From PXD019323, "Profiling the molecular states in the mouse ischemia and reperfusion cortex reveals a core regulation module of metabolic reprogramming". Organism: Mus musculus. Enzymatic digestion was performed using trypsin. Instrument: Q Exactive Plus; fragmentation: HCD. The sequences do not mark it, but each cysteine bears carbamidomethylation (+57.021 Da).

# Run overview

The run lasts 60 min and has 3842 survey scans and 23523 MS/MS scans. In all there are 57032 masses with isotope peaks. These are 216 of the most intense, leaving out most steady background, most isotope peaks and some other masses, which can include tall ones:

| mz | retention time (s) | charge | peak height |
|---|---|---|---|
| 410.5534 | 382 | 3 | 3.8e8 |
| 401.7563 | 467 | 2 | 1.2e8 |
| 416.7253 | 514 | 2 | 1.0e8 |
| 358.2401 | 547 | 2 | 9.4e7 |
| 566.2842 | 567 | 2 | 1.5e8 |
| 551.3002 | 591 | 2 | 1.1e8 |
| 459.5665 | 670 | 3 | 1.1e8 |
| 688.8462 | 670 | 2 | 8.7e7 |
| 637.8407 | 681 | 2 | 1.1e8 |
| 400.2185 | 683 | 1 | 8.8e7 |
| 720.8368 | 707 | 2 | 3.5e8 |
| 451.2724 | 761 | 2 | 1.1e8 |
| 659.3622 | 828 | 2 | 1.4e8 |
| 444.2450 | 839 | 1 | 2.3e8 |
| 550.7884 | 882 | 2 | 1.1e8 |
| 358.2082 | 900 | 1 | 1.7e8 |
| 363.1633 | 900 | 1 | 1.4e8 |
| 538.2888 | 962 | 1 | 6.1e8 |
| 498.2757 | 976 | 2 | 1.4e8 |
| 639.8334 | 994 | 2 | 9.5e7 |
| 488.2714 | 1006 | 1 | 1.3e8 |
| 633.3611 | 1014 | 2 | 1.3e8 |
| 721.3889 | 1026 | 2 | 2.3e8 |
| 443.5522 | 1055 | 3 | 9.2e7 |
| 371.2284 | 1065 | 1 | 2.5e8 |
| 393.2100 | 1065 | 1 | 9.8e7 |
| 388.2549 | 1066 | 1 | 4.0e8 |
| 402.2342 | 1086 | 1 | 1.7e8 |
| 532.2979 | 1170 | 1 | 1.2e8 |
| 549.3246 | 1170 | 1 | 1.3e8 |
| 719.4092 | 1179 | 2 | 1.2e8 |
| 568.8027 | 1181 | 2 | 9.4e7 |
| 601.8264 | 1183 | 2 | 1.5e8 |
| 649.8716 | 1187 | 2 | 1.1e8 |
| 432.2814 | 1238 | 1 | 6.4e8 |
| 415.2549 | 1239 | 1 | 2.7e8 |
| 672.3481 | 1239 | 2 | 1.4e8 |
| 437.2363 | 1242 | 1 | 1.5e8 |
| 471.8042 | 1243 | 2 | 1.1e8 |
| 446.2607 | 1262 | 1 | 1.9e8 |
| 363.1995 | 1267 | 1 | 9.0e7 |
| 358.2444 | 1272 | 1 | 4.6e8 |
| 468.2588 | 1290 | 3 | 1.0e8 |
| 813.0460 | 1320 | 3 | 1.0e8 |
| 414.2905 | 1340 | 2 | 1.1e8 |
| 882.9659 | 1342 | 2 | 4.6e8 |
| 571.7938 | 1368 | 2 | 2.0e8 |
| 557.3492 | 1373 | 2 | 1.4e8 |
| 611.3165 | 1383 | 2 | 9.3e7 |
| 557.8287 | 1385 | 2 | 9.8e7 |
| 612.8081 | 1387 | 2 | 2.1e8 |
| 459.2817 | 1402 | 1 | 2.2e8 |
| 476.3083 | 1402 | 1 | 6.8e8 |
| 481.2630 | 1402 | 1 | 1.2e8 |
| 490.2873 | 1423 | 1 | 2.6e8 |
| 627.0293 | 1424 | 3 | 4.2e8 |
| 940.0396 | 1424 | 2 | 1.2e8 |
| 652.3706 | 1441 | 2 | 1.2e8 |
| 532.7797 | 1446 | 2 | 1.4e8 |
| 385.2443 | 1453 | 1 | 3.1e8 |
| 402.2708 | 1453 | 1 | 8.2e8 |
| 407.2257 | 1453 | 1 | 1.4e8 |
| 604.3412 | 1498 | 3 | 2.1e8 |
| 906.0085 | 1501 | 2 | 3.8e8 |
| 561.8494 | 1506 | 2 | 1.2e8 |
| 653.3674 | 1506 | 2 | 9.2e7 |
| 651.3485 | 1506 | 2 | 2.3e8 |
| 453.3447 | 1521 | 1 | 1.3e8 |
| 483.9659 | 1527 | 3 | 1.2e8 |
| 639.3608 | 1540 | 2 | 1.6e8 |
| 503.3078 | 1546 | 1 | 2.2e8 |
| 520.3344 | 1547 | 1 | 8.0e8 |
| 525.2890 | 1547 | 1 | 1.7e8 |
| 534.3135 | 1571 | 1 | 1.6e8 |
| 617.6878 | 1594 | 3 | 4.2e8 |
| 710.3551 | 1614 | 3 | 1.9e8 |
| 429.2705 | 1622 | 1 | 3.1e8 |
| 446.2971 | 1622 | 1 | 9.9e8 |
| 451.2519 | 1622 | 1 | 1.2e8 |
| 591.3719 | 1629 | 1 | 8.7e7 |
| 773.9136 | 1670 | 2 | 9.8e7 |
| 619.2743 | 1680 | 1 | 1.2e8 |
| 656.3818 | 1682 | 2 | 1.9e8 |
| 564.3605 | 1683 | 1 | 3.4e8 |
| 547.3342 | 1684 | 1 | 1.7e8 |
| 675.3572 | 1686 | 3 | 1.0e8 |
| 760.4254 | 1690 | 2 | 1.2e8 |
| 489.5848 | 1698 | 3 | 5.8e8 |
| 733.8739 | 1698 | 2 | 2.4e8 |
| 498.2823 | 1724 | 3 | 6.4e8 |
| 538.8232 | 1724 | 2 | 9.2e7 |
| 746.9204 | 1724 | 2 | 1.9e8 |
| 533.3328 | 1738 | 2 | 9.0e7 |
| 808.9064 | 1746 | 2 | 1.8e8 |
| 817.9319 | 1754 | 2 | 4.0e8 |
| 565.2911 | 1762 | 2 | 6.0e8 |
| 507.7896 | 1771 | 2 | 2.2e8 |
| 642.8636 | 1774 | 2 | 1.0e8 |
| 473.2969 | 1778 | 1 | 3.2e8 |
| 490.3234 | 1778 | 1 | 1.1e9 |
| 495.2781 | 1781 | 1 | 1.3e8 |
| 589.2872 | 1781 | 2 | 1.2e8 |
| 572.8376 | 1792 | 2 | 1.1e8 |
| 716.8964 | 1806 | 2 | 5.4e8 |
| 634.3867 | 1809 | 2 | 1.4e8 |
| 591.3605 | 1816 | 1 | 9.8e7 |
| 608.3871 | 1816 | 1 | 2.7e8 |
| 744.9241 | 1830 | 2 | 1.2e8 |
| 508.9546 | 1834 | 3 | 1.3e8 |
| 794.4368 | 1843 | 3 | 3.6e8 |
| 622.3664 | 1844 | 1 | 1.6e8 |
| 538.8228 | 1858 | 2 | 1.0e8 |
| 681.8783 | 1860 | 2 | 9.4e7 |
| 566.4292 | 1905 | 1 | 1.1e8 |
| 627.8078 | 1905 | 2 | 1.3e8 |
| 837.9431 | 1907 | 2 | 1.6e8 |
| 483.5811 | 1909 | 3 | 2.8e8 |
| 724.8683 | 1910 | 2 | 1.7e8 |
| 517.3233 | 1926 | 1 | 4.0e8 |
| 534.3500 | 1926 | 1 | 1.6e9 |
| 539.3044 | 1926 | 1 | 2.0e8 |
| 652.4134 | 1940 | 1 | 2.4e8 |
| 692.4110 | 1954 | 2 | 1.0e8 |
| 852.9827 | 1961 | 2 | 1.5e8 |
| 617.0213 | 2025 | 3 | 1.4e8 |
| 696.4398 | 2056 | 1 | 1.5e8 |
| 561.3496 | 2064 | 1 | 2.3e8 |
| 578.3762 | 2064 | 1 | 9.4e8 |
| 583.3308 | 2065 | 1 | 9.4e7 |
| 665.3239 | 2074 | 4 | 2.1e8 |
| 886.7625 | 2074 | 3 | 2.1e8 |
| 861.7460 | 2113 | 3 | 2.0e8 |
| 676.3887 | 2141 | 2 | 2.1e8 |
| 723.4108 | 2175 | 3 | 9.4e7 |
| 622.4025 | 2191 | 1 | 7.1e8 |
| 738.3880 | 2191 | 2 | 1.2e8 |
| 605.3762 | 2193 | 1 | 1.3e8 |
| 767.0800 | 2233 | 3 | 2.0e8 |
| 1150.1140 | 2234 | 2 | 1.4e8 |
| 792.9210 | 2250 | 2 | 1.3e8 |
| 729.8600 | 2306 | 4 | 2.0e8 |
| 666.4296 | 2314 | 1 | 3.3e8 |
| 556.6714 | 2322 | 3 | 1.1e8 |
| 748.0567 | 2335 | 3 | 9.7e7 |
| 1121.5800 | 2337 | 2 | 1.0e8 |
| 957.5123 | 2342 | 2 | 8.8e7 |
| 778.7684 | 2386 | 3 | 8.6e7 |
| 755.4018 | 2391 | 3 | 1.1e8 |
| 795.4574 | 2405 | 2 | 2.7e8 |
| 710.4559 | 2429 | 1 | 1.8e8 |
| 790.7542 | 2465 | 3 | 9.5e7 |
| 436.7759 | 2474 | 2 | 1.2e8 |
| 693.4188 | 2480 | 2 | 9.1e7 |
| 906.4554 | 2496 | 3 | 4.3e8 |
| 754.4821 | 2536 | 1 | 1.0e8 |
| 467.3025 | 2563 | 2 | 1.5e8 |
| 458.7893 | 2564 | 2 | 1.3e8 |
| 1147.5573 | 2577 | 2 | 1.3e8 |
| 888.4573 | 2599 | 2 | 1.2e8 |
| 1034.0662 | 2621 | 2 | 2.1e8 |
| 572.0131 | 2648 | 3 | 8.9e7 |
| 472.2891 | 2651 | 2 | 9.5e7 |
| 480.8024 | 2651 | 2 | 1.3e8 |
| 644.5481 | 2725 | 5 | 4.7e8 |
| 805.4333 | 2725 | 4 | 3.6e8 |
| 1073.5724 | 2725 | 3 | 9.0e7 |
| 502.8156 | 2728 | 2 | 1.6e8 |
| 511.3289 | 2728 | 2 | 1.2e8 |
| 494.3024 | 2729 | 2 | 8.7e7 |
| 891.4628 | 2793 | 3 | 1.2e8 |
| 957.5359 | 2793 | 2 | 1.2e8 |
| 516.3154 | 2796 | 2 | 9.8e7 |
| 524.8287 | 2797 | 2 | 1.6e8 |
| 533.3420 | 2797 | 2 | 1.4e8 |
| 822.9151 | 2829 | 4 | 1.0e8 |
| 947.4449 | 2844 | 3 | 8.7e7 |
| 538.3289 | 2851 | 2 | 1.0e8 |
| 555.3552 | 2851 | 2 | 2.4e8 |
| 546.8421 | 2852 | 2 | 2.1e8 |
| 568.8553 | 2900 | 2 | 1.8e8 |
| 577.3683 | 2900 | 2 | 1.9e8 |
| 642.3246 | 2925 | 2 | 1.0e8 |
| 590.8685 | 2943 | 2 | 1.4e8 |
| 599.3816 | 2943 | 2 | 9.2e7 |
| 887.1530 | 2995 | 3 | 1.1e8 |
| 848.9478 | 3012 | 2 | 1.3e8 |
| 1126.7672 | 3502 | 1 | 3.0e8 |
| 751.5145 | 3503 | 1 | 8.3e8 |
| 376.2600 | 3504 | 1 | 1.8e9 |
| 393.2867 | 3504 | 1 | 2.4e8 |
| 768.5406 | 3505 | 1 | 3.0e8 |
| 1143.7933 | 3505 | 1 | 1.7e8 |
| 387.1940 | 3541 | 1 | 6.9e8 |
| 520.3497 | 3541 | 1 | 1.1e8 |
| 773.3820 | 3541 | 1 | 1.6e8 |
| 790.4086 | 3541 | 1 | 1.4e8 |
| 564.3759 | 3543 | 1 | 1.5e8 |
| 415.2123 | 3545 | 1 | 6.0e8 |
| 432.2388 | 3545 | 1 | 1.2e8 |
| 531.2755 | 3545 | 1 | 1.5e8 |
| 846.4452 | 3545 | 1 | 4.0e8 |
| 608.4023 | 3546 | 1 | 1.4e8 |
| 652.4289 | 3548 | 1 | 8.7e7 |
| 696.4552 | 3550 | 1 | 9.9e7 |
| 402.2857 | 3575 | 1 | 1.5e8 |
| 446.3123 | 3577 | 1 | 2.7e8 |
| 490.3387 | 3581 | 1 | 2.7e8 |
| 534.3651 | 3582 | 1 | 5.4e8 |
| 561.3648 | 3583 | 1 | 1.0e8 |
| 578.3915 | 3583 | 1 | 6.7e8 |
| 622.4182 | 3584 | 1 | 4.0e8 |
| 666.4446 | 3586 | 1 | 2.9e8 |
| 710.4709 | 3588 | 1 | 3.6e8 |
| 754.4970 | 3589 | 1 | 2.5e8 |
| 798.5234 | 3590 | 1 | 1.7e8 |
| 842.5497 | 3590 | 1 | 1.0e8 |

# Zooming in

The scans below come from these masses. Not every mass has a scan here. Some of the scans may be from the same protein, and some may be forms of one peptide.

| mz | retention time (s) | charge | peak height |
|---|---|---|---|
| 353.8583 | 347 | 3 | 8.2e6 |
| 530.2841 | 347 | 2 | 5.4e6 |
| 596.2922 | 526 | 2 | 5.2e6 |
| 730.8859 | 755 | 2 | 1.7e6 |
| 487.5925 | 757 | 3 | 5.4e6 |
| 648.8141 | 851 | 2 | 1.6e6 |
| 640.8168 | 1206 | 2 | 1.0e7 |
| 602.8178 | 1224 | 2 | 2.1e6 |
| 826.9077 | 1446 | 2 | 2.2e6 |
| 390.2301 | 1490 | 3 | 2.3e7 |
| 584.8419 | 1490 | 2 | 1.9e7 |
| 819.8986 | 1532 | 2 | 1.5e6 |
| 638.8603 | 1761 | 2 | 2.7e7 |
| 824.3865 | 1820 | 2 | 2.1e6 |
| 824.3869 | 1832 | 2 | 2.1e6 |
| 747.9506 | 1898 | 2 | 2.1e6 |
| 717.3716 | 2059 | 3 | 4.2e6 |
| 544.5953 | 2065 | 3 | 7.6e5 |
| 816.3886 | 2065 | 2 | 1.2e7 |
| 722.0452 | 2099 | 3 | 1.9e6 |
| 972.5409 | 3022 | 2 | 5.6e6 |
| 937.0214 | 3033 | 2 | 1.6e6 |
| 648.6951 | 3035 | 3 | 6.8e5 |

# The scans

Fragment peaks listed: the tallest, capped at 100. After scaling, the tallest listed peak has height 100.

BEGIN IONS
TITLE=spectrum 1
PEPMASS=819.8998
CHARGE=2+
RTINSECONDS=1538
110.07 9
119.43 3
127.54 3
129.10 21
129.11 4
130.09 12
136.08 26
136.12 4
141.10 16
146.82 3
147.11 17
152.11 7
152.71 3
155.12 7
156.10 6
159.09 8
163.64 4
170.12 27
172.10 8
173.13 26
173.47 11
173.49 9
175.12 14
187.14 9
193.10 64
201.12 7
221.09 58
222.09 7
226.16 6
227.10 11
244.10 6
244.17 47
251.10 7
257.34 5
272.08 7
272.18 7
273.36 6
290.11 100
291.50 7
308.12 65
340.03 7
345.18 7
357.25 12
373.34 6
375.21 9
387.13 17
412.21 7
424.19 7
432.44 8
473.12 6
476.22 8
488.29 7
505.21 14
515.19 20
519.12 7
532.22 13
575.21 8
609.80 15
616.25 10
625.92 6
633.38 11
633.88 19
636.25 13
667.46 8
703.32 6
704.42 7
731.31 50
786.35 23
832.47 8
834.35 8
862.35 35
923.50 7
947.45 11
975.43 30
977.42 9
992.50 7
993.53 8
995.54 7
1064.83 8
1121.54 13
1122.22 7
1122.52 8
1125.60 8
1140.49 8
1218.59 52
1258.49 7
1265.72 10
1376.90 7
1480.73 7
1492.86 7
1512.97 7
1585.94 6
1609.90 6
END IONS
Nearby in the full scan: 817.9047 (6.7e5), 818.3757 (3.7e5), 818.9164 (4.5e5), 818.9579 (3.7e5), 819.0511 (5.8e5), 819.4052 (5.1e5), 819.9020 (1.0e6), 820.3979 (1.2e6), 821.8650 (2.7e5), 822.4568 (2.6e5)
Assignments:
129.10	y1-18
130.09	y1-17
136.08	imm(Y)
147.11	y1
193.10	a2
221.09	b2
226.16	y2-18
244.17	y2
290.11	b3-18
308.12	b3
357.25	y3
387.13	internal-PEC
476.22	internal-QK[Lactyl]M[Oxidation]
515.19	internal-PECQ
609.80	y9^2
636.25	internal-CQK[Lactyl]M[Oxidation]
832.47	y6
862.35	internal-PECQK[Lactyl]M[Oxidation]
992.50	y7
1121.54	y8
1218.59	y9
Best hit: GYSIPECQK[Lactyl]M[Oxidation]LPK [fair]

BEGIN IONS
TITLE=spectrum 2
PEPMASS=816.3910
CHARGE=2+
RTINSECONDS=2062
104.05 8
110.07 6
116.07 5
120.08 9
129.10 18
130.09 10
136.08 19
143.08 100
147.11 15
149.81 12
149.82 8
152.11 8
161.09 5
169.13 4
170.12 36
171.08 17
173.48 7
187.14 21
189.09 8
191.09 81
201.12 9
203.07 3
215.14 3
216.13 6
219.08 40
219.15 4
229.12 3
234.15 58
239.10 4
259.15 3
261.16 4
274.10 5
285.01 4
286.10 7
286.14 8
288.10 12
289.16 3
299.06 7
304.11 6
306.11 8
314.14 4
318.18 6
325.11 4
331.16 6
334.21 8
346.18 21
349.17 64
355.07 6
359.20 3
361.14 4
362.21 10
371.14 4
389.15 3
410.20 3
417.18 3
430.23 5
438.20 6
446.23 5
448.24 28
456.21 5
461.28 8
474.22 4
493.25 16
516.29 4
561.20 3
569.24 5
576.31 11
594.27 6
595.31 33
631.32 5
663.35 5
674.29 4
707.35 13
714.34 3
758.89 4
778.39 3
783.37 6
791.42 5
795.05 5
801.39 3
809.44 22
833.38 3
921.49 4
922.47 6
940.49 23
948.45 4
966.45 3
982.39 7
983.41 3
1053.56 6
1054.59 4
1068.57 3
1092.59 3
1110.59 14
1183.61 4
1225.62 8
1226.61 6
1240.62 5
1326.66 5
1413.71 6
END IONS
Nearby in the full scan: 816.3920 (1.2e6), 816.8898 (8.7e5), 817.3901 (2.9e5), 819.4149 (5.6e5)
Assignments:
104.05	imm(M)
120.08	imm(F)
129.10	y1-18
130.09	y1-17
147.11	y1
161.09	internal-ST-28
171.08	internal-ST-18
189.09	internal-ST
191.09	a2
203.07	internal-DS
216.13	y2-18
219.08	b2
234.15	y2
274.10	internal-TDG
286.10	internal-STD-18
286.14	internal-DGL
288.10	b3-18
304.11	internal-STD
306.11	b3
318.18	internal-MK[hydroxyisobutyryl]-28
331.16	y3-18
346.18	internal-MK[hydroxyisobutyryl]
349.17	y3
361.14	internal-STDG
389.15	b4-18
417.18	internal-DGLM
430.23	y4-18
448.24	y4
461.28	internal-K[hydroxyisobutyryl]FV
493.25	internal-MK[hydroxyisobutyryl]F
516.29	internal-GLMK[hydroxyisobutyryl]
561.20	b6-18
576.31	internal-K[hydroxyisobutyryl]FVD
595.31	y5
674.29	b7-18
707.35	y12^2
791.42	y6-18
809.44	y6
922.47	y7-18
940.49	y7
1053.56	y8
1092.59	y9-18
1110.59	y9
1225.62	y10
1326.66	y11
1413.71	y12
Best hit: SMSTDGLMK[hydroxyisobutyryl]FVDSK [good]

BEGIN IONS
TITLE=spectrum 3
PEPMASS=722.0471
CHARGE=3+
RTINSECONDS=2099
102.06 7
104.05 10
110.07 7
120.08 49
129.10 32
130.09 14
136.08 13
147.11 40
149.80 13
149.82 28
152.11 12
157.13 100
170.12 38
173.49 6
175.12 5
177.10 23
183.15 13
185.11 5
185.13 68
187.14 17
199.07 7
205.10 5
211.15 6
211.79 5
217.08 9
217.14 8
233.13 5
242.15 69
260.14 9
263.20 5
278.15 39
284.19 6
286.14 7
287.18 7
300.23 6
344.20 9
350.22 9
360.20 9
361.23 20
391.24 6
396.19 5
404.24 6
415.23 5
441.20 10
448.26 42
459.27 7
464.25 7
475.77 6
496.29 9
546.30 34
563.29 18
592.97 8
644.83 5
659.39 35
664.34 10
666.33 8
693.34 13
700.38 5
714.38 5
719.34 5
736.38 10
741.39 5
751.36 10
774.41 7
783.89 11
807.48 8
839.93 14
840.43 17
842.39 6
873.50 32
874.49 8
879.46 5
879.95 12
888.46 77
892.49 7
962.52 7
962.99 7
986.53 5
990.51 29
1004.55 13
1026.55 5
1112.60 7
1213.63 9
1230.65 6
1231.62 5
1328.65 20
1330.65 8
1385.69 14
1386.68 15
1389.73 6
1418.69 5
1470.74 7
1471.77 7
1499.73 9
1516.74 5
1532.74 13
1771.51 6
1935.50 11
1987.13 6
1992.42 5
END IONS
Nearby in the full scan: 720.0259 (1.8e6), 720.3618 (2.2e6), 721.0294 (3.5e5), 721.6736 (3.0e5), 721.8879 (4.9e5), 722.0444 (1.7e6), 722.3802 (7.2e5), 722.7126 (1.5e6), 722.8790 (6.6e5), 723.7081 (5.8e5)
Assignments:
102.06	imm(E)
104.05	imm(M)
120.08	imm(F)
129.10	y1-18
130.09	y1-17
147.11	y1
157.13	a2
177.10	internal-GF-28
183.15	internal-PL-28
185.13	b2
199.07	internal-TD-18
205.10	internal-GF
211.15	internal-PL
217.08	internal-TD
242.15	b3
260.14	y2-18
278.15	y2
286.14	internal-DGL
391.24	y3
448.26	y4
496.29	internal-PLER
563.29	y5
664.34	y6
807.48	internal-PLERPK[hydroxyisobutyryl]
839.93	y14^2
879.46	y15-18^2
879.95	y15-17^2
888.46	y15^2
990.51	y17^2
Best hit: ALGFPLERPK[hydroxyisobutyryl]SMSTDGLMK [fair]

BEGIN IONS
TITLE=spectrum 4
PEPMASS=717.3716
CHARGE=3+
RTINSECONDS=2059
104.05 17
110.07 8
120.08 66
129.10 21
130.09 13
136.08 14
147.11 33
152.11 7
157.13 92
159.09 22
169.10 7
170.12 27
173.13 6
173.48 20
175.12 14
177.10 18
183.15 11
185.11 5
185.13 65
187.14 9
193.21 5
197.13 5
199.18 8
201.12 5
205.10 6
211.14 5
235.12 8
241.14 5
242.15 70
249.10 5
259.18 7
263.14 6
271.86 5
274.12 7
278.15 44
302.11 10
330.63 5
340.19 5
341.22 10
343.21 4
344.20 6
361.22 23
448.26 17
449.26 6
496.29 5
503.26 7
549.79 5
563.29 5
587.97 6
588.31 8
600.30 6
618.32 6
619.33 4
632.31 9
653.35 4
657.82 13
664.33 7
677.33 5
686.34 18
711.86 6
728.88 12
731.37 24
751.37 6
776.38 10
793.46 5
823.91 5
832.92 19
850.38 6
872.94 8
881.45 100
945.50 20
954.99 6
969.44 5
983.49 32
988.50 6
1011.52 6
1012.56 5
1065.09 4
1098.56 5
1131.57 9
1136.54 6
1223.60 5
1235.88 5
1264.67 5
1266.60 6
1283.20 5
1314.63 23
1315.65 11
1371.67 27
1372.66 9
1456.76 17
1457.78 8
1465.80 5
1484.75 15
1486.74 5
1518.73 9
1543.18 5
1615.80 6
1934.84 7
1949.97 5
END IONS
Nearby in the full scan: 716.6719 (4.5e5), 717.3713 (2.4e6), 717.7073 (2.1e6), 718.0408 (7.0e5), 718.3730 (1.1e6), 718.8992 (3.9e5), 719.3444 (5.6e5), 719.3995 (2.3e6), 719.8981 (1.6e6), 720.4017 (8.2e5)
Assignments:
104.05	imm(M)
120.08	imm(F)
129.10	y1-18
130.09	y1-17
147.11	y1
157.13	a2
177.10	internal-GF-28
183.15	internal-PL-28
185.13	b2
205.10	internal-GF
211.14	internal-PL
242.15	b3
278.15	y2
448.26	y4
496.29	internal-PLER
563.29	y5
664.33	y6
711.86	y12^2
751.37	y7
776.38	y13^2
793.46	internal-PLERPK[Lactyl]
823.91	y14-18^2
832.92	y14^2
872.94	y15-17^2
881.45	y15^2
954.99	y16^2
969.44	y9
983.49	y17^2
1266.60	y11
Best hit: ALGFPLERPK[Lactyl]SMSTDGLMK [good]

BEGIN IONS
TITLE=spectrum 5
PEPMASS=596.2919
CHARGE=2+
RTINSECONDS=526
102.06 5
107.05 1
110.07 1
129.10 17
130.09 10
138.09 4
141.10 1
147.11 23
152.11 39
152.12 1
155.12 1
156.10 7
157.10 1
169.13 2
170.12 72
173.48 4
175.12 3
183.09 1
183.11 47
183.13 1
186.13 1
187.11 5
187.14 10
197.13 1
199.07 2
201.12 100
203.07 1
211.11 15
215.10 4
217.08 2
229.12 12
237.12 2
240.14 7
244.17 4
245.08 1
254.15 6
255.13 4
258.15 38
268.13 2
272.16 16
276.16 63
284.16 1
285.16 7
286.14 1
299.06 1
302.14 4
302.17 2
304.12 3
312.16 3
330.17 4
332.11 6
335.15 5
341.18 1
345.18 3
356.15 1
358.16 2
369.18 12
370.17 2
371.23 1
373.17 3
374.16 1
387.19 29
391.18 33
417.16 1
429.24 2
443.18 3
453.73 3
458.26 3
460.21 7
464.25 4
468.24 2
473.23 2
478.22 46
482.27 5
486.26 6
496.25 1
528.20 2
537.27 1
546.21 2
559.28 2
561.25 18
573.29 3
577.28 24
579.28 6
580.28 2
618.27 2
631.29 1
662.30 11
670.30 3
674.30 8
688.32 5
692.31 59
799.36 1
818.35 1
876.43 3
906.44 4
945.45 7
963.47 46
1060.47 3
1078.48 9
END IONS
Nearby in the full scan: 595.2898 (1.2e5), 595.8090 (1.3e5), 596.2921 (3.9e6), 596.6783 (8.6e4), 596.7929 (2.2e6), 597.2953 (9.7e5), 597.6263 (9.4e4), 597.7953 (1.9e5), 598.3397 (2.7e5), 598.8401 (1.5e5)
Assignments:
102.06	a1
129.10	y1-18
130.09	y1-17
147.11	y1
157.10	internal-VG
187.11	internal-VS
201.12	a2
203.07	internal-SD
211.11	b2-18
215.10	internal-DV
217.08	internal-DE-28
229.12	b2
244.17	internal-GK[hydroxyisobutyryl]-28
245.08	internal-DE
258.15	a3
268.13	b3-18
272.16	internal-GK[hydroxyisobutyryl]
276.16	y2
286.14	b3
302.14	internal-DVS
302.17	internal-K[hydroxyisobutyryl]D-28
330.17	internal-K[hydroxyisobutyryl]D
332.11	internal-SDE
371.23	internal-VGK[hydroxyisobutyryl]
373.17	y3-18
387.19	internal-GK[hydroxyisobutyryl]D
391.18	y3
429.24	internal-K[hydroxyisobutyryl]DV
453.73	y7^2
460.21	y4-18
473.23	y8-18^2
478.22	y4
482.27	b4-18
486.26	internal-VGK[hydroxyisobutyryl]D
559.28	y5-18
577.28	y5
674.30	y6-18
692.31	y6
906.44	y7
945.45	y8-18
963.47	y8
Best hit: EVGK[hydroxyisobutyryl]DVSDEK [good]

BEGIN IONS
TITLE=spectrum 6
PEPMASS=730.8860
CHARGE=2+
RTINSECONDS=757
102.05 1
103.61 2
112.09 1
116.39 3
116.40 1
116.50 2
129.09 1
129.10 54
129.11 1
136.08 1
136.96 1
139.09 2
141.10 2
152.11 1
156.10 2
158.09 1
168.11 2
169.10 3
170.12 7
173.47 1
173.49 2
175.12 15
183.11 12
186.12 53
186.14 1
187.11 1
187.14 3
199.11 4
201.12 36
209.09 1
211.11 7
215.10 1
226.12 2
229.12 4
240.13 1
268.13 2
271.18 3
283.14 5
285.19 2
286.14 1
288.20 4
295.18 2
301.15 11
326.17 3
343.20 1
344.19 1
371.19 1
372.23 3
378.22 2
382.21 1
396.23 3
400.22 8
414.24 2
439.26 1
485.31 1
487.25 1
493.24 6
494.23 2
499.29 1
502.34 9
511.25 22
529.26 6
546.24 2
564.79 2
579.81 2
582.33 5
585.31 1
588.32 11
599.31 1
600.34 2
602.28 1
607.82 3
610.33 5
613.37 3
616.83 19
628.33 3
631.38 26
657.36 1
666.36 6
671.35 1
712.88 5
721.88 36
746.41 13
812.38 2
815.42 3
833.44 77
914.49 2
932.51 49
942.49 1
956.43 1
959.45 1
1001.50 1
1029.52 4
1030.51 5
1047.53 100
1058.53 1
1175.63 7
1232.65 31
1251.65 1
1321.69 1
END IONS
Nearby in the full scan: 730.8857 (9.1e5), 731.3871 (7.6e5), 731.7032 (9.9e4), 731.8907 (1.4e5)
Relative to scan 5, the neutral mass is about 269.19 Da heavier. The peaks in common include scan 5's b2 and b3. Shifted by that mass, divided by the ion's charge: scan 5's y7 to 1175.63 (y9 here), y7^2 to 588.32 (y9^2 here), y8 to 1232.65 (y10 here).
Assignments:
102.05	a1
112.09	imm(R-17)
129.11	imm(R)
158.09	y1-17
169.10	internal-VS-18
175.12	y1
186.12	internal-GK
187.11	internal-VS
201.12	a2
211.11	b2-18
215.10	internal-DV
229.12	b2
268.13	b3-18
271.18	y2-17
285.19	internal-VGK
286.14	b3
288.20	y2
301.15	internal-GKD
343.20	internal-KDV
396.23	b4-18
400.22	internal-VGKD
414.24	b4
485.31	y3-17
502.34	y3
511.25	b5-18
529.26	b5
579.81	y9-17^2
588.32	y9^2
600.34	a6
607.82	y10-18^2
610.33	b6-18
613.37	y4-18
616.83	y10^2
628.33	b6
631.38	y4
657.36	y11-18^2
666.36	y11^2
721.88	prec-18^2
746.41	y5
812.38	b8-18
815.42	y6-18
833.44	y6
914.49	y7-18
932.51	y7
1029.52	y8-18
1030.51	y8-17
1047.53	y8
1175.63	y9
1232.65	y10
Best hit: EVGKDVSDEK[hydroxyisobutyryl]LR [good]

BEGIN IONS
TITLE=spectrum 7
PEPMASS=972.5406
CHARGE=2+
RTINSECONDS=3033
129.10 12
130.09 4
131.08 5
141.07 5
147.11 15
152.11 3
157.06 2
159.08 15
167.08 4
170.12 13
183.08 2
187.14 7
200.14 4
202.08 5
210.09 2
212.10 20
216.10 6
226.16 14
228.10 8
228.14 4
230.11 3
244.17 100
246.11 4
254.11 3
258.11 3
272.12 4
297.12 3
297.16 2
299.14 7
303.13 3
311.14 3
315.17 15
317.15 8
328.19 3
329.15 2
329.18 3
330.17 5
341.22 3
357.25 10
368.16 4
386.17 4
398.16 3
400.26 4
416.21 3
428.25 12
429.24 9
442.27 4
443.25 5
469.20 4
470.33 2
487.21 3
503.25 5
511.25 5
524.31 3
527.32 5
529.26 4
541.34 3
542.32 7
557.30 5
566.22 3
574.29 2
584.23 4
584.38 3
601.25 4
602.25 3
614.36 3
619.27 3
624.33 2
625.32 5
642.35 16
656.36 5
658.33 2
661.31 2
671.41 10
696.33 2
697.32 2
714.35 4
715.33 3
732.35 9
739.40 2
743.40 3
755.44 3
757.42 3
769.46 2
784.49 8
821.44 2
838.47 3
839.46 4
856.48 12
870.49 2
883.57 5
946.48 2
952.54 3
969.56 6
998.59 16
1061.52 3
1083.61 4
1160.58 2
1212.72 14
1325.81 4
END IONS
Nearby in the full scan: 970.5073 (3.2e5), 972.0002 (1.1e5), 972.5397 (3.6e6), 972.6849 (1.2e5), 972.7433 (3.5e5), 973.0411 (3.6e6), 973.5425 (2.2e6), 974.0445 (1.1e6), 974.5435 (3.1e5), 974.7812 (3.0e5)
Assignments:
129.10	y1-18
130.09	y1-17
131.08	a2
141.07	b2-18
147.11	y1
159.08	b2
200.14	internal-NL-28
202.08	internal-SN
212.10	b3-18
216.10	internal-TN
226.16	y2-18
228.10	internal-SAS-18
228.14	internal-NL
230.11	b3
244.17	y2
246.11	internal-SAS
297.16	internal-LSN-18
299.14	b4-18
303.13	internal-STN
315.17	internal-LSN
317.15	b4
328.19	internal-DVL
329.18	internal-TNL
330.17	internal-K[hydroxyisobutyryl]D
341.22	internal-NLI
357.25	y3
386.17	b5-18
416.21	internal-STNL
428.25	internal-LSNL
429.24	internal-K[hydroxyisobutyryl]DV
442.27	internal-NLK[hydroxyisobutyryl]
443.25	internal-LK[hydroxyisobutyryl]D
470.33	y4
487.21	b6-18
542.32	internal-LK[hydroxyisobutyryl]DV
557.30	internal-NLK[hydroxyisobutyryl]D
584.38	y5
601.25	b7-18
602.25	b7-17
619.27	b7
671.41	y6
714.35	b8-18
715.33	b8-17
732.35	b8
784.49	y7
883.57	y8
946.48	b9
998.59	y9
1061.52	b10
1160.58	b11
1212.72	y10
1325.81	y11
Best hit: ASASSTNLK[hydroxyisobutyryl]DVLSNLIPK [good]

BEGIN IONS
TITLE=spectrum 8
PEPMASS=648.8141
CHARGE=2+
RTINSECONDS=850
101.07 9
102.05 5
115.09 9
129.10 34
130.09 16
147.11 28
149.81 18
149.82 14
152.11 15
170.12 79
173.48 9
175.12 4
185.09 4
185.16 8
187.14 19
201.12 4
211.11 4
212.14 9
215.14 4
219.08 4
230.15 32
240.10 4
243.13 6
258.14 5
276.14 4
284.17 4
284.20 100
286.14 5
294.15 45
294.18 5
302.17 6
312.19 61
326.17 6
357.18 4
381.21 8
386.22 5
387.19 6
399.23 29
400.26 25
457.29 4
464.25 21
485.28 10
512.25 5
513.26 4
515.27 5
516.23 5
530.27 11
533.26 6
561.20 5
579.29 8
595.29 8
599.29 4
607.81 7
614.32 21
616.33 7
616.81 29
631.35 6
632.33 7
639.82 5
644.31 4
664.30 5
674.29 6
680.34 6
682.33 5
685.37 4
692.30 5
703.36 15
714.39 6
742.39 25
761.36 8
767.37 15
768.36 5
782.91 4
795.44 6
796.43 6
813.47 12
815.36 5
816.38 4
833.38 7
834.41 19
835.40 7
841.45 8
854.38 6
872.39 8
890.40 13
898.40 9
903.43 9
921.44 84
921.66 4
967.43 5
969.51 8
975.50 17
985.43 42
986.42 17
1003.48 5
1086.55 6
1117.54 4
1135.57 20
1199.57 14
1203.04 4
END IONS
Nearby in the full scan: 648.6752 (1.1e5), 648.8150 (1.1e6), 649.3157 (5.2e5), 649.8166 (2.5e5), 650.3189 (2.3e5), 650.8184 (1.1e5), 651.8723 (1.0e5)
Assignments:
129.10	y1-18
130.09	y1-17
147.11	y1
230.15	y2-64
276.14	y2-18
284.20	a2
286.14	internal-DGL
294.15	y2
294.18	b2-18
312.19	b2
381.21	b3-18
387.19	internal-TDGL
399.23	b3
400.26	y4-64
464.25	y4
512.25	b4-18
530.27	b4
579.29	y5
599.29	b5-18
616.81	prec-64^2
639.82	prec-18^2
703.36	y7-64
767.37	y7
815.36	b7-18
833.38	b7
834.41	y8-64
872.39	b8-18
890.40	b8
898.40	y8
921.44	y9-64
967.43	y9-18
985.43	y9
1003.48	b9
1135.57	y10-64
1199.57	y10
Best hit: PK[hydroxyisobutyryl]SMSTDGLM[Oxidation]K [good]

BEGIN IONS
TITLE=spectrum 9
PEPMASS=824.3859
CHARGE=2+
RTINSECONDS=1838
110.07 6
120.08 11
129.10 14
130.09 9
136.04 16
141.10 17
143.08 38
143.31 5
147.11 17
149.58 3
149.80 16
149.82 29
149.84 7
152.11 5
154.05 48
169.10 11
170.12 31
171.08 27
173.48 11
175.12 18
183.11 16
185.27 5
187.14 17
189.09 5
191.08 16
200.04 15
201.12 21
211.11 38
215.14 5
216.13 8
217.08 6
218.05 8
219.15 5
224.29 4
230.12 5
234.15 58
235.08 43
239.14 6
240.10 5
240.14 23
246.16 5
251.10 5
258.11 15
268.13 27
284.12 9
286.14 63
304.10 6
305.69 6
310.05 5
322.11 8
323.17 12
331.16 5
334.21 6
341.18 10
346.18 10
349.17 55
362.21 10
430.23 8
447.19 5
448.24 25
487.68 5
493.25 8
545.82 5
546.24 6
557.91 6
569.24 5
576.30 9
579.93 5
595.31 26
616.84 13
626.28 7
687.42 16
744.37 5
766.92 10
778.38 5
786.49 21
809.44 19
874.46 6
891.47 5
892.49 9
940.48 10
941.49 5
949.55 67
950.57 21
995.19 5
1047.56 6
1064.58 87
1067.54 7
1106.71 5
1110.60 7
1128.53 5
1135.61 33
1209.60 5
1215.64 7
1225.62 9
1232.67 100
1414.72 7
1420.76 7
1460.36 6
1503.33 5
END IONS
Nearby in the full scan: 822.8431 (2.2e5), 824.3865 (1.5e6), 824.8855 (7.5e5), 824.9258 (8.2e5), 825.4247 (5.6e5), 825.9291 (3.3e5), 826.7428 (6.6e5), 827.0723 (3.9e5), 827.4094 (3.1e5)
Against scan 2, this peptide measures about 15.99 Da heavier. Recurring here: that scan's y2, y3, y4, y5, y6, y7, y9 and y10. Shifted by that mass: scan 2's b2 to 235.08, b3 to 322.11.
Assignments:
120.08	imm(F)
129.10	y1-18
130.09	y1-17
147.11	y1
171.08	b2-64
216.13	y2-18
234.15	y2
235.08	b2
258.11	b3-64
286.14	internal-DGL
304.10	b3-18
322.11	b3
331.16	y3-18
349.17	y3
430.23	y4-18
448.24	y4
493.25	internal-MK[hydroxyisobutyryl]F
576.30	internal-K[hydroxyisobutyryl]FVD
595.31	y5
809.44	y6
940.48	y7
1110.60	y9
1225.62	y10
Best hit: SM[Oxidation]STDGLMK[hydroxyisobutyryl]FVDSK [good]

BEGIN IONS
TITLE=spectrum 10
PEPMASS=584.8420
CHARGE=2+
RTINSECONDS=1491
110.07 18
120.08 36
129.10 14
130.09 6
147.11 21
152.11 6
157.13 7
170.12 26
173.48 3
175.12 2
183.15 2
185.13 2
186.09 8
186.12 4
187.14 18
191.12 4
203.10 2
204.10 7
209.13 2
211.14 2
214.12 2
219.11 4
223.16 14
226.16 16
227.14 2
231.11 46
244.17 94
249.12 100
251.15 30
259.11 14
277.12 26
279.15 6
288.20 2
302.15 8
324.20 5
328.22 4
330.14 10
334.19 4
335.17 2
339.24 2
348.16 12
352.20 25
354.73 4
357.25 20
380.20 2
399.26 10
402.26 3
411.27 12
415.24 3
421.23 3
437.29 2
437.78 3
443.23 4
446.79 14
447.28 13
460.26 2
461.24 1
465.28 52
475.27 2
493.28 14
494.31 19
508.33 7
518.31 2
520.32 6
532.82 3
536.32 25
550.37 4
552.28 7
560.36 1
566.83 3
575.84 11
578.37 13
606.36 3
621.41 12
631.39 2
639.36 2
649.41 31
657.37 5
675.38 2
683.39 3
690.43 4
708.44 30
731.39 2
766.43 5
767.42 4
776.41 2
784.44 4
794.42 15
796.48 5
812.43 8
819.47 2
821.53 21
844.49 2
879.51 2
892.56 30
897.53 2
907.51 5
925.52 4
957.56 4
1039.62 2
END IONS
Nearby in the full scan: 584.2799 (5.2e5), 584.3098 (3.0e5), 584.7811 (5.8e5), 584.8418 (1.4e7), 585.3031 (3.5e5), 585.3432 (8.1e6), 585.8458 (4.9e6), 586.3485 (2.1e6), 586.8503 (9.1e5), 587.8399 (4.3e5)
Assignments:
110.07	imm(H)
120.08	imm(F)
129.10	y1-18
130.09	y1-17
147.11	y1
157.13	internal-AL-28
183.15	internal-LP-28
185.13	internal-AL
191.12	internal-FA-28
211.14	internal-LP
219.11	internal-FA
223.16	internal-HL-28
226.16	y2-18
227.14	y2-17
244.17	y2
249.12	a2
251.15	internal-HL
259.11	b2-18
277.12	b2
324.20	internal-K[hydroxyisobutyryl]H-28
328.22	internal-LK[hydroxyisobutyryl]
330.14	b3-18
339.24	y3-18
348.16	b3
352.20	internal-K[hydroxyisobutyryl]H
354.73	y5^2
357.25	y3
399.26	internal-ALK[hydroxyisobutyryl]
411.27	y6^2
443.23	b4-18
446.79	y7^2
461.24	b4
465.28	internal-LK[hydroxyisobutyryl]H
494.31	y4
520.32	y8^2
536.32	internal-ALK[hydroxyisobutyryl]H
575.84	prec-18^2
578.37	internal-LK[hydroxyisobutyryl]HL
657.37	b5-18
675.38	b5
708.44	y5
784.44	a6
794.42	b6-18
812.43	b6
821.53	y6
892.56	y7
897.53	a7
907.51	b7-18
925.52	b7
Best hit: EFALK[hydroxyisobutyryl]HLPK [good]

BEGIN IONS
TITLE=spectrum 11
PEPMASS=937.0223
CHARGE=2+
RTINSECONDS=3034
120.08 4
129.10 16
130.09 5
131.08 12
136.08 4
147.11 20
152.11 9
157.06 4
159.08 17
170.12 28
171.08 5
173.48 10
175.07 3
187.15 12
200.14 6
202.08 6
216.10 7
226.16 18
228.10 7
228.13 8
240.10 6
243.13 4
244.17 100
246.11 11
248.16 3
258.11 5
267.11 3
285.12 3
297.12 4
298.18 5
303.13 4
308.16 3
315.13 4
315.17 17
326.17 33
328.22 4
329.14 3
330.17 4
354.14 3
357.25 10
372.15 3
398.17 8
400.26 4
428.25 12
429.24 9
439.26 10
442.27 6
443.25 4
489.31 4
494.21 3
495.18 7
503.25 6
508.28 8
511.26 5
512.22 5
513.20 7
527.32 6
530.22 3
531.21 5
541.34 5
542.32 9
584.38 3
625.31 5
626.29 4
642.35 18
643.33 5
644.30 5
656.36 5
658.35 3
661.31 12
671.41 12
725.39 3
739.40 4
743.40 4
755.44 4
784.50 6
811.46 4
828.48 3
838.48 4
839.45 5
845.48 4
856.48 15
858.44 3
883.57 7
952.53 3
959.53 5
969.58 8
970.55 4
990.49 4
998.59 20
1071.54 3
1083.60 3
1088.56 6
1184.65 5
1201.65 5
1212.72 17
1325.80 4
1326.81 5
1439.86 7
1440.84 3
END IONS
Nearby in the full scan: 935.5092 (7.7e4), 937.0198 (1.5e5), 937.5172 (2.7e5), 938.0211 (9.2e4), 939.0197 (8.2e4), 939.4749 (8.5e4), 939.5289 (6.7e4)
Compared with scan 7, the neutral mass is about 71.04 Da lighter. Shared peaks include that scan's y3, y5, y6, y7, y8, y9, y10 and y11. Shifted by that mass: scan 7's b3 to 159.08 (b2 here), b4 to 246.11 (b3 here), b8 to 661.31 (b7 here), b10 to 990.49 (b9 here).
Assignments:
129.10	y1-18
130.09	y1-17
131.08	a2
147.11	y1
159.08	b2
226.16	y2-18
228.10	b3-18
244.17	y2
246.11	b3
285.12	internal-STN-18
303.13	internal-STN
315.13	b4-18
315.17	internal-LSN
357.25	y3
428.25	internal-LSNL
429.24	internal-K[hydroxyisobutyryl]DV
442.27	internal-NLK[hydroxyisobutyryl]
443.25	internal-LK[hydroxyisobutyryl]D
530.22	b6-18
531.21	b6-17
542.32	internal-LK[hydroxyisobutyryl]DV
584.38	y5
644.30	b7-17
661.31	b7
671.41	y6
784.50	y7
883.57	y8
990.49	b9
998.59	y9
1071.54	b10-18
1212.72	y10
1325.80	y11
1326.81	y11 iso1
1439.86	y12
Best hit: SASSTNLK[hydroxyisobutyryl]DVLSNLIPK [good]

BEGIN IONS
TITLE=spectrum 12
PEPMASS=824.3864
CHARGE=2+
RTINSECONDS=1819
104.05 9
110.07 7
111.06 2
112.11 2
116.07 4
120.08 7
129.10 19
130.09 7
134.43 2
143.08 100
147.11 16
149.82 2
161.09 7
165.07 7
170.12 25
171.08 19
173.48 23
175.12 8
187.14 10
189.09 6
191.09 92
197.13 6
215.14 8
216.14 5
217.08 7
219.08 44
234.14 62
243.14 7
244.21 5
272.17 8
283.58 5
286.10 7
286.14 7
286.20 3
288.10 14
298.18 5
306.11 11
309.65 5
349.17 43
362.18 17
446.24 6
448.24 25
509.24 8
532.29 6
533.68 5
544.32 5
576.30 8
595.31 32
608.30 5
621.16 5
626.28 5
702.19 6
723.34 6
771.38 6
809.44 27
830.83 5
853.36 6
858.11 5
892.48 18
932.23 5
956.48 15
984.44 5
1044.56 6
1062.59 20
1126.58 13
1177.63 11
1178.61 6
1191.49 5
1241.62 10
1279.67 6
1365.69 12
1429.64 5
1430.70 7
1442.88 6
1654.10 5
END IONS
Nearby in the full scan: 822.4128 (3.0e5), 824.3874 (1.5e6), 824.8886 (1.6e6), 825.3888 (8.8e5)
Same precursor as scan 9 and at about the same time. A modification may sit on another residue here, which would move the fragments between the two sites. Recurring here: that scan's y1, y2, y3, y4, y5 and y6.
Assignments:
104.05	imm(M)
120.08	imm(F)
129.10	y1-18
130.09	y1-17
147.11	y1
161.09	internal-ST-28
171.08	internal-ST-18
189.09	internal-ST
191.09	a2
216.14	y2-18
217.08	internal-TD
219.08	b2
234.14	y2
286.14	internal-DGL
288.10	b3-18
306.11	b3
349.17	y3
362.18	internal-M[Oxidation]K[hydroxyisobutyryl]
448.24	y4
509.24	internal-M[Oxidation]K[hydroxyisobutyryl]F
595.31	y5
809.44	y6
892.48	y7-64
956.48	y7
1126.58	y9
1241.62	y10
1365.69	y12-64
Best hit: SMSTDGLM[Oxidation]K[hydroxyisobutyryl]FVDSK [good]

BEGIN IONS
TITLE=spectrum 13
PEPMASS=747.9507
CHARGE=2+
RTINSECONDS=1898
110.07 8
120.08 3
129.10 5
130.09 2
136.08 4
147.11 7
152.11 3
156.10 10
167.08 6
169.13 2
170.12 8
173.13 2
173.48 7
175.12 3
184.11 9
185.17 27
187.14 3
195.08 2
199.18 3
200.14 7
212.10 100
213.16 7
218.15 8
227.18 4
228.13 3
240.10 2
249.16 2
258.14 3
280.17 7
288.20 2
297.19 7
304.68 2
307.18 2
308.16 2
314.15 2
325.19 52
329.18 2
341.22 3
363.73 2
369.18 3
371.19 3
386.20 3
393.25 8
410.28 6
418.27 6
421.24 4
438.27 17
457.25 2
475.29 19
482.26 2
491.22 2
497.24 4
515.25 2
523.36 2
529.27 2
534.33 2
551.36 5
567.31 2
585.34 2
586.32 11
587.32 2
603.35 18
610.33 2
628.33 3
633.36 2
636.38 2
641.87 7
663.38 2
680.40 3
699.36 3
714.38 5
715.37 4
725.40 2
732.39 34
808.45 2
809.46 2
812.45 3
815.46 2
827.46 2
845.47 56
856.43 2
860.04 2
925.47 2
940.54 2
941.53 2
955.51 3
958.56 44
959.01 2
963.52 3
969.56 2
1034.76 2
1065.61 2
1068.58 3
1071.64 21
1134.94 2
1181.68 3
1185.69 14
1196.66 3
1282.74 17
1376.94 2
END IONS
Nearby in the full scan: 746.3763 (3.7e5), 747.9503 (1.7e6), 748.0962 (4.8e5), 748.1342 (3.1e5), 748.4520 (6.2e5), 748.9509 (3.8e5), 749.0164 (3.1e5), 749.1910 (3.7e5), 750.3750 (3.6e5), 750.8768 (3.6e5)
Assignments:
129.10	y1-18
130.09	y1-17
147.11	y1
184.11	internal-PN-28
185.17	a2
199.18	internal-IL-28
200.14	y2-18
212.10	internal-PN
213.16	b2
218.15	y2
227.18	internal-IL
228.13	internal-NI
258.14	internal-GK[Lactyl]
325.19	internal-PNI
329.18	internal-GK[Lactyl]A
341.22	internal-NIL
371.19	internal-LEQ
386.20	internal-QGK[Lactyl]
418.27	y3
438.27	internal-PNIL
457.25	internal-QGK[Lactyl]A
475.29	y4
515.25	internal-EQGK[Lactyl]
551.36	internal-PNILL
586.32	y5-17
603.35	y5
633.36	y11-17^2
641.87	y11^2
680.40	internal-PNILLE
714.38	y6-18
715.37	y6-17
732.39	y6
827.46	y7-18
845.47	y7
941.53	y8-17
958.56	y8
1071.64	y9
1185.69	y10
1282.74	y11
Best hit: IVPNILLEQGK[Lactyl]AK [good]

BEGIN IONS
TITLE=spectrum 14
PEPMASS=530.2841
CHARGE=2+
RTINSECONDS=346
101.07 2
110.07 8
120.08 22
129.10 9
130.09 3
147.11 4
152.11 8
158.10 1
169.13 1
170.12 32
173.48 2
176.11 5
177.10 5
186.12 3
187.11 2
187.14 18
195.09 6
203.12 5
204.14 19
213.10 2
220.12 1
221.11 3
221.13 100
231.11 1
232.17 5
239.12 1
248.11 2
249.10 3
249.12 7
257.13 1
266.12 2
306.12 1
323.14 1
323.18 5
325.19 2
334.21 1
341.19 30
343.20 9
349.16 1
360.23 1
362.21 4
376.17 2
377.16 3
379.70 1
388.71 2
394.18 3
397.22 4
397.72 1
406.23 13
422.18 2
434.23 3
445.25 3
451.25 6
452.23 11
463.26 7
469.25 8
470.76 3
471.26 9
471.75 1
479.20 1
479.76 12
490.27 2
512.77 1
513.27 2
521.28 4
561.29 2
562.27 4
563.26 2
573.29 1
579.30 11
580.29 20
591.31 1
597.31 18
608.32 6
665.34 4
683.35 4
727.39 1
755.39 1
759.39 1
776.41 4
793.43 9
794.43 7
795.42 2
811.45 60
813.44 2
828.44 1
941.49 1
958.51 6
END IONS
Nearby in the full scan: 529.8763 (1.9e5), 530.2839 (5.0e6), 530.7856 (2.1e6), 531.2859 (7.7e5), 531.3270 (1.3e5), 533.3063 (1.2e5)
Assignments:
101.07	imm(Q)
110.07	imm(H)
120.08	imm(F)
129.10	y1-18
130.09	y1-17
147.11	y1
186.12	y2-18
187.11	y2-17
195.09	internal-HG
204.14	y2
221.13	a2
231.11	b2-18
249.12	b2
257.13	internal-QQ
266.12	internal-QH
323.18	y3-18
334.21	internal-FK[hydroxyisobutyryl]-28
341.19	y3
343.20	internal-K[hydroxyisobutyryl]Q
362.21	internal-FK[hydroxyisobutyryl]
394.18	internal-QQH
397.72	y6-17^2
406.23	y6^2
445.25	b3-18
452.23	y4-17
463.26	b3
469.25	y4
471.26	internal-K[hydroxyisobutyryl]QQ
479.76	y7^2
490.27	internal-FK[hydroxyisobutyryl]Q
521.28	prec-18^2
580.29	y5-17
597.31	y5
608.32	internal-K[hydroxyisobutyryl]QQH
811.45	y6
941.49	y7-17
958.51	y7
Best hit: TFK[hydroxyisobutyryl]QQHGK [good]

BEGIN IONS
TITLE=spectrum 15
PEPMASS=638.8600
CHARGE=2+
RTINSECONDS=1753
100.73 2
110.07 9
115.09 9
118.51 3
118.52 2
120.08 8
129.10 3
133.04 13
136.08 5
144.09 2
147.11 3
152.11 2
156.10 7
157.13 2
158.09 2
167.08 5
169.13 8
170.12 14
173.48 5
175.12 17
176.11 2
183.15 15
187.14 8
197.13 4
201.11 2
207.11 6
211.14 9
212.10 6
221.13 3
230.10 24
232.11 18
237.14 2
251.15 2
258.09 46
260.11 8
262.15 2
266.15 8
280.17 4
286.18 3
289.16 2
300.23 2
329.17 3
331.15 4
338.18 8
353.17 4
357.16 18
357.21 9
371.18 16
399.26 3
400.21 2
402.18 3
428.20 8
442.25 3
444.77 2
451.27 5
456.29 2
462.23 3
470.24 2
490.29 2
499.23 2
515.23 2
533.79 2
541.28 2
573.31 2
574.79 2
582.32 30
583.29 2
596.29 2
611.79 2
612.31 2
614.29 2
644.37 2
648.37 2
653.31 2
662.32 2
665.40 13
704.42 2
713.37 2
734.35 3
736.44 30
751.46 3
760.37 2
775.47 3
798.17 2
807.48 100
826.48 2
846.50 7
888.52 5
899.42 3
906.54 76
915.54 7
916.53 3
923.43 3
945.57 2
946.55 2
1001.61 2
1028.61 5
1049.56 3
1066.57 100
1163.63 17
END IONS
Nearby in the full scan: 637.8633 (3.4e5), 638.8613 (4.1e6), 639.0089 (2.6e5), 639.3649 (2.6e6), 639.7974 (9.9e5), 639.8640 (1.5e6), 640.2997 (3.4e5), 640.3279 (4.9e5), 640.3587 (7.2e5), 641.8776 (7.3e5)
Assignments:
133.04	imm(C(cam))
136.08	imm(Y)
158.09	y1-17
175.12	y1
183.15	a2
211.14	b2
230.10	internal-PC-28
232.11	internal-CV-28
258.09	internal-PC
260.11	internal-CV
286.18	internal-AK[hydroxyisobutyryl]
331.15	internal-CVA
338.18	y2
353.17	b3-18
357.16	internal-PCV
357.21	internal-AAK[hydroxyisobutyryl]
371.18	b3
399.26	internal-AK[hydroxyisobutyryl]I
402.18	internal-CVAA
428.20	internal-PCVA
442.25	a4
451.27	y3
456.29	internal-VAAK[hydroxyisobutyryl]
470.24	b4
499.23	internal-PCVAA
533.79	y8^2
541.28	b5
582.32	y9^2
648.37	y4-17
665.40	y4
713.37	internal-PCVAAK[hydroxyisobutyryl]
736.44	y5
807.48	y6
906.54	y7
1066.57	y8
1163.63	y9
Best hit: LPCVAAK[hydroxyisobutyryl]IYR [good]

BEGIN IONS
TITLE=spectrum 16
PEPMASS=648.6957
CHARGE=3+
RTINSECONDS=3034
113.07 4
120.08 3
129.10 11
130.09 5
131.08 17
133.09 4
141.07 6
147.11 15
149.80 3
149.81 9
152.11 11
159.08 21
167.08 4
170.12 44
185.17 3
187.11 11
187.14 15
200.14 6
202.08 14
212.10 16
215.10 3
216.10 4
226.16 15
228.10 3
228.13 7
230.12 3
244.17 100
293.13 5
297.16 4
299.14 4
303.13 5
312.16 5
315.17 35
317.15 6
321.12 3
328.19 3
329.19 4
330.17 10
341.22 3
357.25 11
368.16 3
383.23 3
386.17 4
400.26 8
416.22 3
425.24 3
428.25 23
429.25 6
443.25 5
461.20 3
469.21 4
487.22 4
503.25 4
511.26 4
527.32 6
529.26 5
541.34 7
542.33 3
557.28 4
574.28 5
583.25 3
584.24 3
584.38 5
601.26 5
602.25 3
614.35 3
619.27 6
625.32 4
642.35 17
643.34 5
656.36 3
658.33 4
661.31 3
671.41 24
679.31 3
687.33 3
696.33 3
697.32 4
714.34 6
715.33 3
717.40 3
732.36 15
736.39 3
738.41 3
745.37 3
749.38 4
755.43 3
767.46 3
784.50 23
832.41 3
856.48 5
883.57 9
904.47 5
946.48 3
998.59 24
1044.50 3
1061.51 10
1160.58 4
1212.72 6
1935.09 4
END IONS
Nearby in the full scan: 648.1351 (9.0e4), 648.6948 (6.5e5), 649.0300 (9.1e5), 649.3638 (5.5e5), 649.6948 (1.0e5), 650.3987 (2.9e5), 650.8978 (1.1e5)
Same neutral mass as scan 7, in a different charge state and at about the same time. The peaks in common include scan 7's y2, y3, y5, y6, y7, y8, y9 and y10.
Assignments:
129.10	y1-18
130.09	y1-17
131.08	a2
141.07	b2-18
147.11	y1
159.08	b2
187.11	internal-DV-28
200.14	internal-NL-28
202.08	internal-SN
212.10	b3-18
215.10	internal-DV
216.10	internal-TN
226.16	y2-18
228.13	internal-NL
230.12	b3
244.17	y2
297.16	internal-LSN-18
299.14	b4-18
303.13	internal-STN
315.17	internal-LSN
317.15	b4
328.19	internal-DVL
330.17	internal-K[hydroxyisobutyryl]D
341.22	internal-NLI
357.25	y3
386.17	b5-18
428.25	internal-LSNL
443.25	internal-LK[hydroxyisobutyryl]D
487.22	b6-18
584.38	y5
601.26	b7-18
619.27	b7
671.41	y6
714.34	b8-18
715.33	b8-17
732.36	b8
784.50	y7
883.57	y8
998.59	y9
1061.51	b10
1160.58	b11
1212.72	y10
Best hit: ASASSTNLK[hydroxyisobutyryl]DVLSNLIPK [good]

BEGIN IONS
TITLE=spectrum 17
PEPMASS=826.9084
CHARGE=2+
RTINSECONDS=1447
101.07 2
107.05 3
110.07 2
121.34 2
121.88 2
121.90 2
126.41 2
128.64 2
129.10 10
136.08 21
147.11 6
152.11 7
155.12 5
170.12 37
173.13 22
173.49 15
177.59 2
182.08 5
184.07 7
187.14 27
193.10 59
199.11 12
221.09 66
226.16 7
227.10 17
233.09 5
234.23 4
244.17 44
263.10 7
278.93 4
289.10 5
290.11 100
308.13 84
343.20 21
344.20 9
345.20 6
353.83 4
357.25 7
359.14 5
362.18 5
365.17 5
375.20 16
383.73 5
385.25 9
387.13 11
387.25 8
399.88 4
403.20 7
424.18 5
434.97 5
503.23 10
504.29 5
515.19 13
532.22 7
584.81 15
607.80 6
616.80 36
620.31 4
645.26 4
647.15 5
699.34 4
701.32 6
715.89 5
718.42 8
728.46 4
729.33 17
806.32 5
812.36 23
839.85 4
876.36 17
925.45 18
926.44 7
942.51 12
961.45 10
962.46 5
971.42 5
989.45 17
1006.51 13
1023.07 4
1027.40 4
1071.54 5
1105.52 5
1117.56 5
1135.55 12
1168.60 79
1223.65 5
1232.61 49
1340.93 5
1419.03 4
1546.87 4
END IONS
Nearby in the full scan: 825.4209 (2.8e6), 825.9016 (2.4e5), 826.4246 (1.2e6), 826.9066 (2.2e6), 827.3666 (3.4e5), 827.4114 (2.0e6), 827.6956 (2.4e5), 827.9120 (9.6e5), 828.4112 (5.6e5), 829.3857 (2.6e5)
Assignments:
101.07	imm(Q)
129.10	y1-18
136.08	imm(Y)
147.11	y1
193.10	a2
199.11	internal-PE-28
221.09	b2
226.16	y2-18
227.10	internal-PE
244.17	y2
289.10	internal-CQ
290.11	b3-18
308.13	b3
343.20	internal-QK[hydroxyisobutyryl]
357.25	y3
362.18	internal-K[hydroxyisobutyryl]M[Oxidation]
387.13	internal-PEC
403.20	b4-18
503.23	internal-CQK[hydroxyisobutyryl]
504.29	y4
515.19	internal-PECQ
584.81	y9-64^2
607.80	y9-18^2
616.80	y9^2
718.42	y5
729.33	internal-PECQK[hydroxyisobutyryl]
876.36	internal-PECQK[hydroxyisobutyryl]M[Oxidation]
942.51	y7-64
1006.51	y7
1135.55	y8
1168.60	y9-64
1232.61	y9
Best hit: GYSIPECQK[hydroxyisobutyryl]M[Oxidation]LPK [good]

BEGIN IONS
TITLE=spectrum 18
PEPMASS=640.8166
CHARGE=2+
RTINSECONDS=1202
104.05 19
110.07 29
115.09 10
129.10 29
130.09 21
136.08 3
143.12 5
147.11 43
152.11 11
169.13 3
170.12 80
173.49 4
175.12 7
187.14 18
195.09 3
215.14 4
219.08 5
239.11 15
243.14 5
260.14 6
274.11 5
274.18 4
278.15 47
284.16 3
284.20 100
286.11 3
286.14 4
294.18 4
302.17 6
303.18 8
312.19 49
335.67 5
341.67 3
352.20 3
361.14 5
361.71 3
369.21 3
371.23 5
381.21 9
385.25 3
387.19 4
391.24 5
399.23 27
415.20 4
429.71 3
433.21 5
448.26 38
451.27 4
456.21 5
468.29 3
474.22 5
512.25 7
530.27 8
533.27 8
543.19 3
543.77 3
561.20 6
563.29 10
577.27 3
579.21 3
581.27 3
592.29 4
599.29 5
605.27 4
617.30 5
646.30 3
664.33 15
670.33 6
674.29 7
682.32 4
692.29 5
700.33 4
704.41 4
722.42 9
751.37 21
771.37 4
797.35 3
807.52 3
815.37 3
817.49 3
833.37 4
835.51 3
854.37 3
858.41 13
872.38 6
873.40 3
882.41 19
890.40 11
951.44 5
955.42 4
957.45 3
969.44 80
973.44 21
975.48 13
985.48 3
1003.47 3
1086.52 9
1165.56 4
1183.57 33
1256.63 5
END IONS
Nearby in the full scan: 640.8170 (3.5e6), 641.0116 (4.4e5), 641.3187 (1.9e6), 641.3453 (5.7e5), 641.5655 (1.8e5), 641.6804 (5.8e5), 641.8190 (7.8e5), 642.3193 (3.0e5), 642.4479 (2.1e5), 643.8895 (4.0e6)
Compared with scan 8, the neutral mass is about 16.00 Da lighter. Recurring here: that scan's b2, b3, b4, b7, b8, b9 and y1. Shifted by that mass: that scan's y2 to 278.15, y4 to 448.26, y5 to 563.29, y7 to 751.37, y8 to 882.41.
Assignments:
104.05	imm(M)
129.10	y1-18
130.09	y1-17
147.11	y1
219.08	internal-SM
260.14	y2-18
274.11	internal-TDG
274.18	internal-K[hydroxyisobutyryl]S-28
278.15	y2
284.16	internal-K[hydroxyisobutyryl]S-18
284.20	a2
286.14	internal-DGL
294.18	b2-18
302.17	internal-K[hydroxyisobutyryl]S
312.19	b2
361.14	internal-STDG
371.23	a3
381.21	b3-18
387.19	internal-TDGL
391.24	y3
399.23	b3
415.20	internal-K[hydroxyisobutyryl]SM-18
433.21	internal-K[hydroxyisobutyryl]SM
448.26	y4
512.25	b4-18
530.27	b4
563.29	y5
592.29	y10^2
599.29	b5-18
617.30	b5
664.33	y6
700.33	b6-18
751.37	y7
815.37	b7-18
833.37	b7
872.38	b8-18
882.41	y8
890.40	b8
951.44	y9-18
969.44	y9
975.48	a9
985.48	b9-18
1003.47	b9
1165.56	y10-18
1183.57	y10
Best hit: PK[hydroxyisobutyryl]SMSTDGLMK [good]

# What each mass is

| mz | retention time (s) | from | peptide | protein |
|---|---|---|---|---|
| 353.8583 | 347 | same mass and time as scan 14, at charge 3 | TFK[hydroxyisobutyryl]QQHGK | Cs |
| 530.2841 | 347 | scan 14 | TFK[hydroxyisobutyryl]QQHGK | Cs |
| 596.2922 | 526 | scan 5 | EVGK[hydroxyisobutyryl]DVSDEK | Cs |
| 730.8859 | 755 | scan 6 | EVGKDVSDEK[hydroxyisobutyryl]LR | Cs |
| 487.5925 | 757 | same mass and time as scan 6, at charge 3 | EVGKDVSDEK[hydroxyisobutyryl]LR | Cs |
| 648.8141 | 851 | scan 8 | PK[hydroxyisobutyryl]SMSTDGLM[Oxidation]K | Cs |
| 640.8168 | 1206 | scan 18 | PK[hydroxyisobutyryl]SMSTDGLMK | Cs |
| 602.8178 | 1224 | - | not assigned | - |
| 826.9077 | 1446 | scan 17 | GYSIPECQK[hydroxyisobutyryl]M[Oxidation]LPK | Cs |
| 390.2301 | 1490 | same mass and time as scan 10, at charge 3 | EFALK[hydroxyisobutyryl]HLPK | Cs |
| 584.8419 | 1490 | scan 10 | EFALK[hydroxyisobutyryl]HLPK | Cs |
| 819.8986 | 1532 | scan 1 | GYSIPECQK[Lactyl]M[Oxidation]LPK (uncertain) | Cs, if the peptide is right |
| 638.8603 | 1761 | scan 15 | LPCVAAK[hydroxyisobutyryl]IYR | Cs |
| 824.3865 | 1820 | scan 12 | SMSTDGLM[Oxidation]K[hydroxyisobutyryl]FVDSK | Cs |
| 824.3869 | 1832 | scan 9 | SM[Oxidation]STDGLMK[hydroxyisobutyryl]FVDSK | Cs |
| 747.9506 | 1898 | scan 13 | IVPNILLEQGK[Lactyl]AK | Cs |
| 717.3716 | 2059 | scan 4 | ALGFPLERPK[Lactyl]SMSTDGLMK | Cs |
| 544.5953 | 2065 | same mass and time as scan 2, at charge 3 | SMSTDGLMK[hydroxyisobutyryl]FVDSK | Cs |
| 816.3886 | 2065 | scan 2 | SMSTDGLMK[hydroxyisobutyryl]FVDSK | Cs |
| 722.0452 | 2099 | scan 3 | ALGFPLERPK[hydroxyisobutyryl]SMSTDGLMK (uncertain) | Cs, if the peptide is right |
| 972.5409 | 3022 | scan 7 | ASASSTNLK[hydroxyisobutyryl]DVLSNLIPK | Cs |
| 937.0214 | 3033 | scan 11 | SASSTNLK[hydroxyisobutyryl]DVLSNLIPK | Cs |
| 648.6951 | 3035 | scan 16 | ASASSTNLK[hydroxyisobutyryl]DVLSNLIPK | Cs |

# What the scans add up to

- Scans 2, 4, 5, 6, 7, 8, 9, 10, 11, 12, 13, 14, 15, 16, 17 and 18: 12 peptides of Citrate synthase, mitochondrial (Cs, Q9CZU6). These scans cover residues 26-43, 50-57, 95-107, 209-218, 318-329, 362-370, 383-395 and 441-464 of its 464 residues. Scans 1 and 3 may belong here too.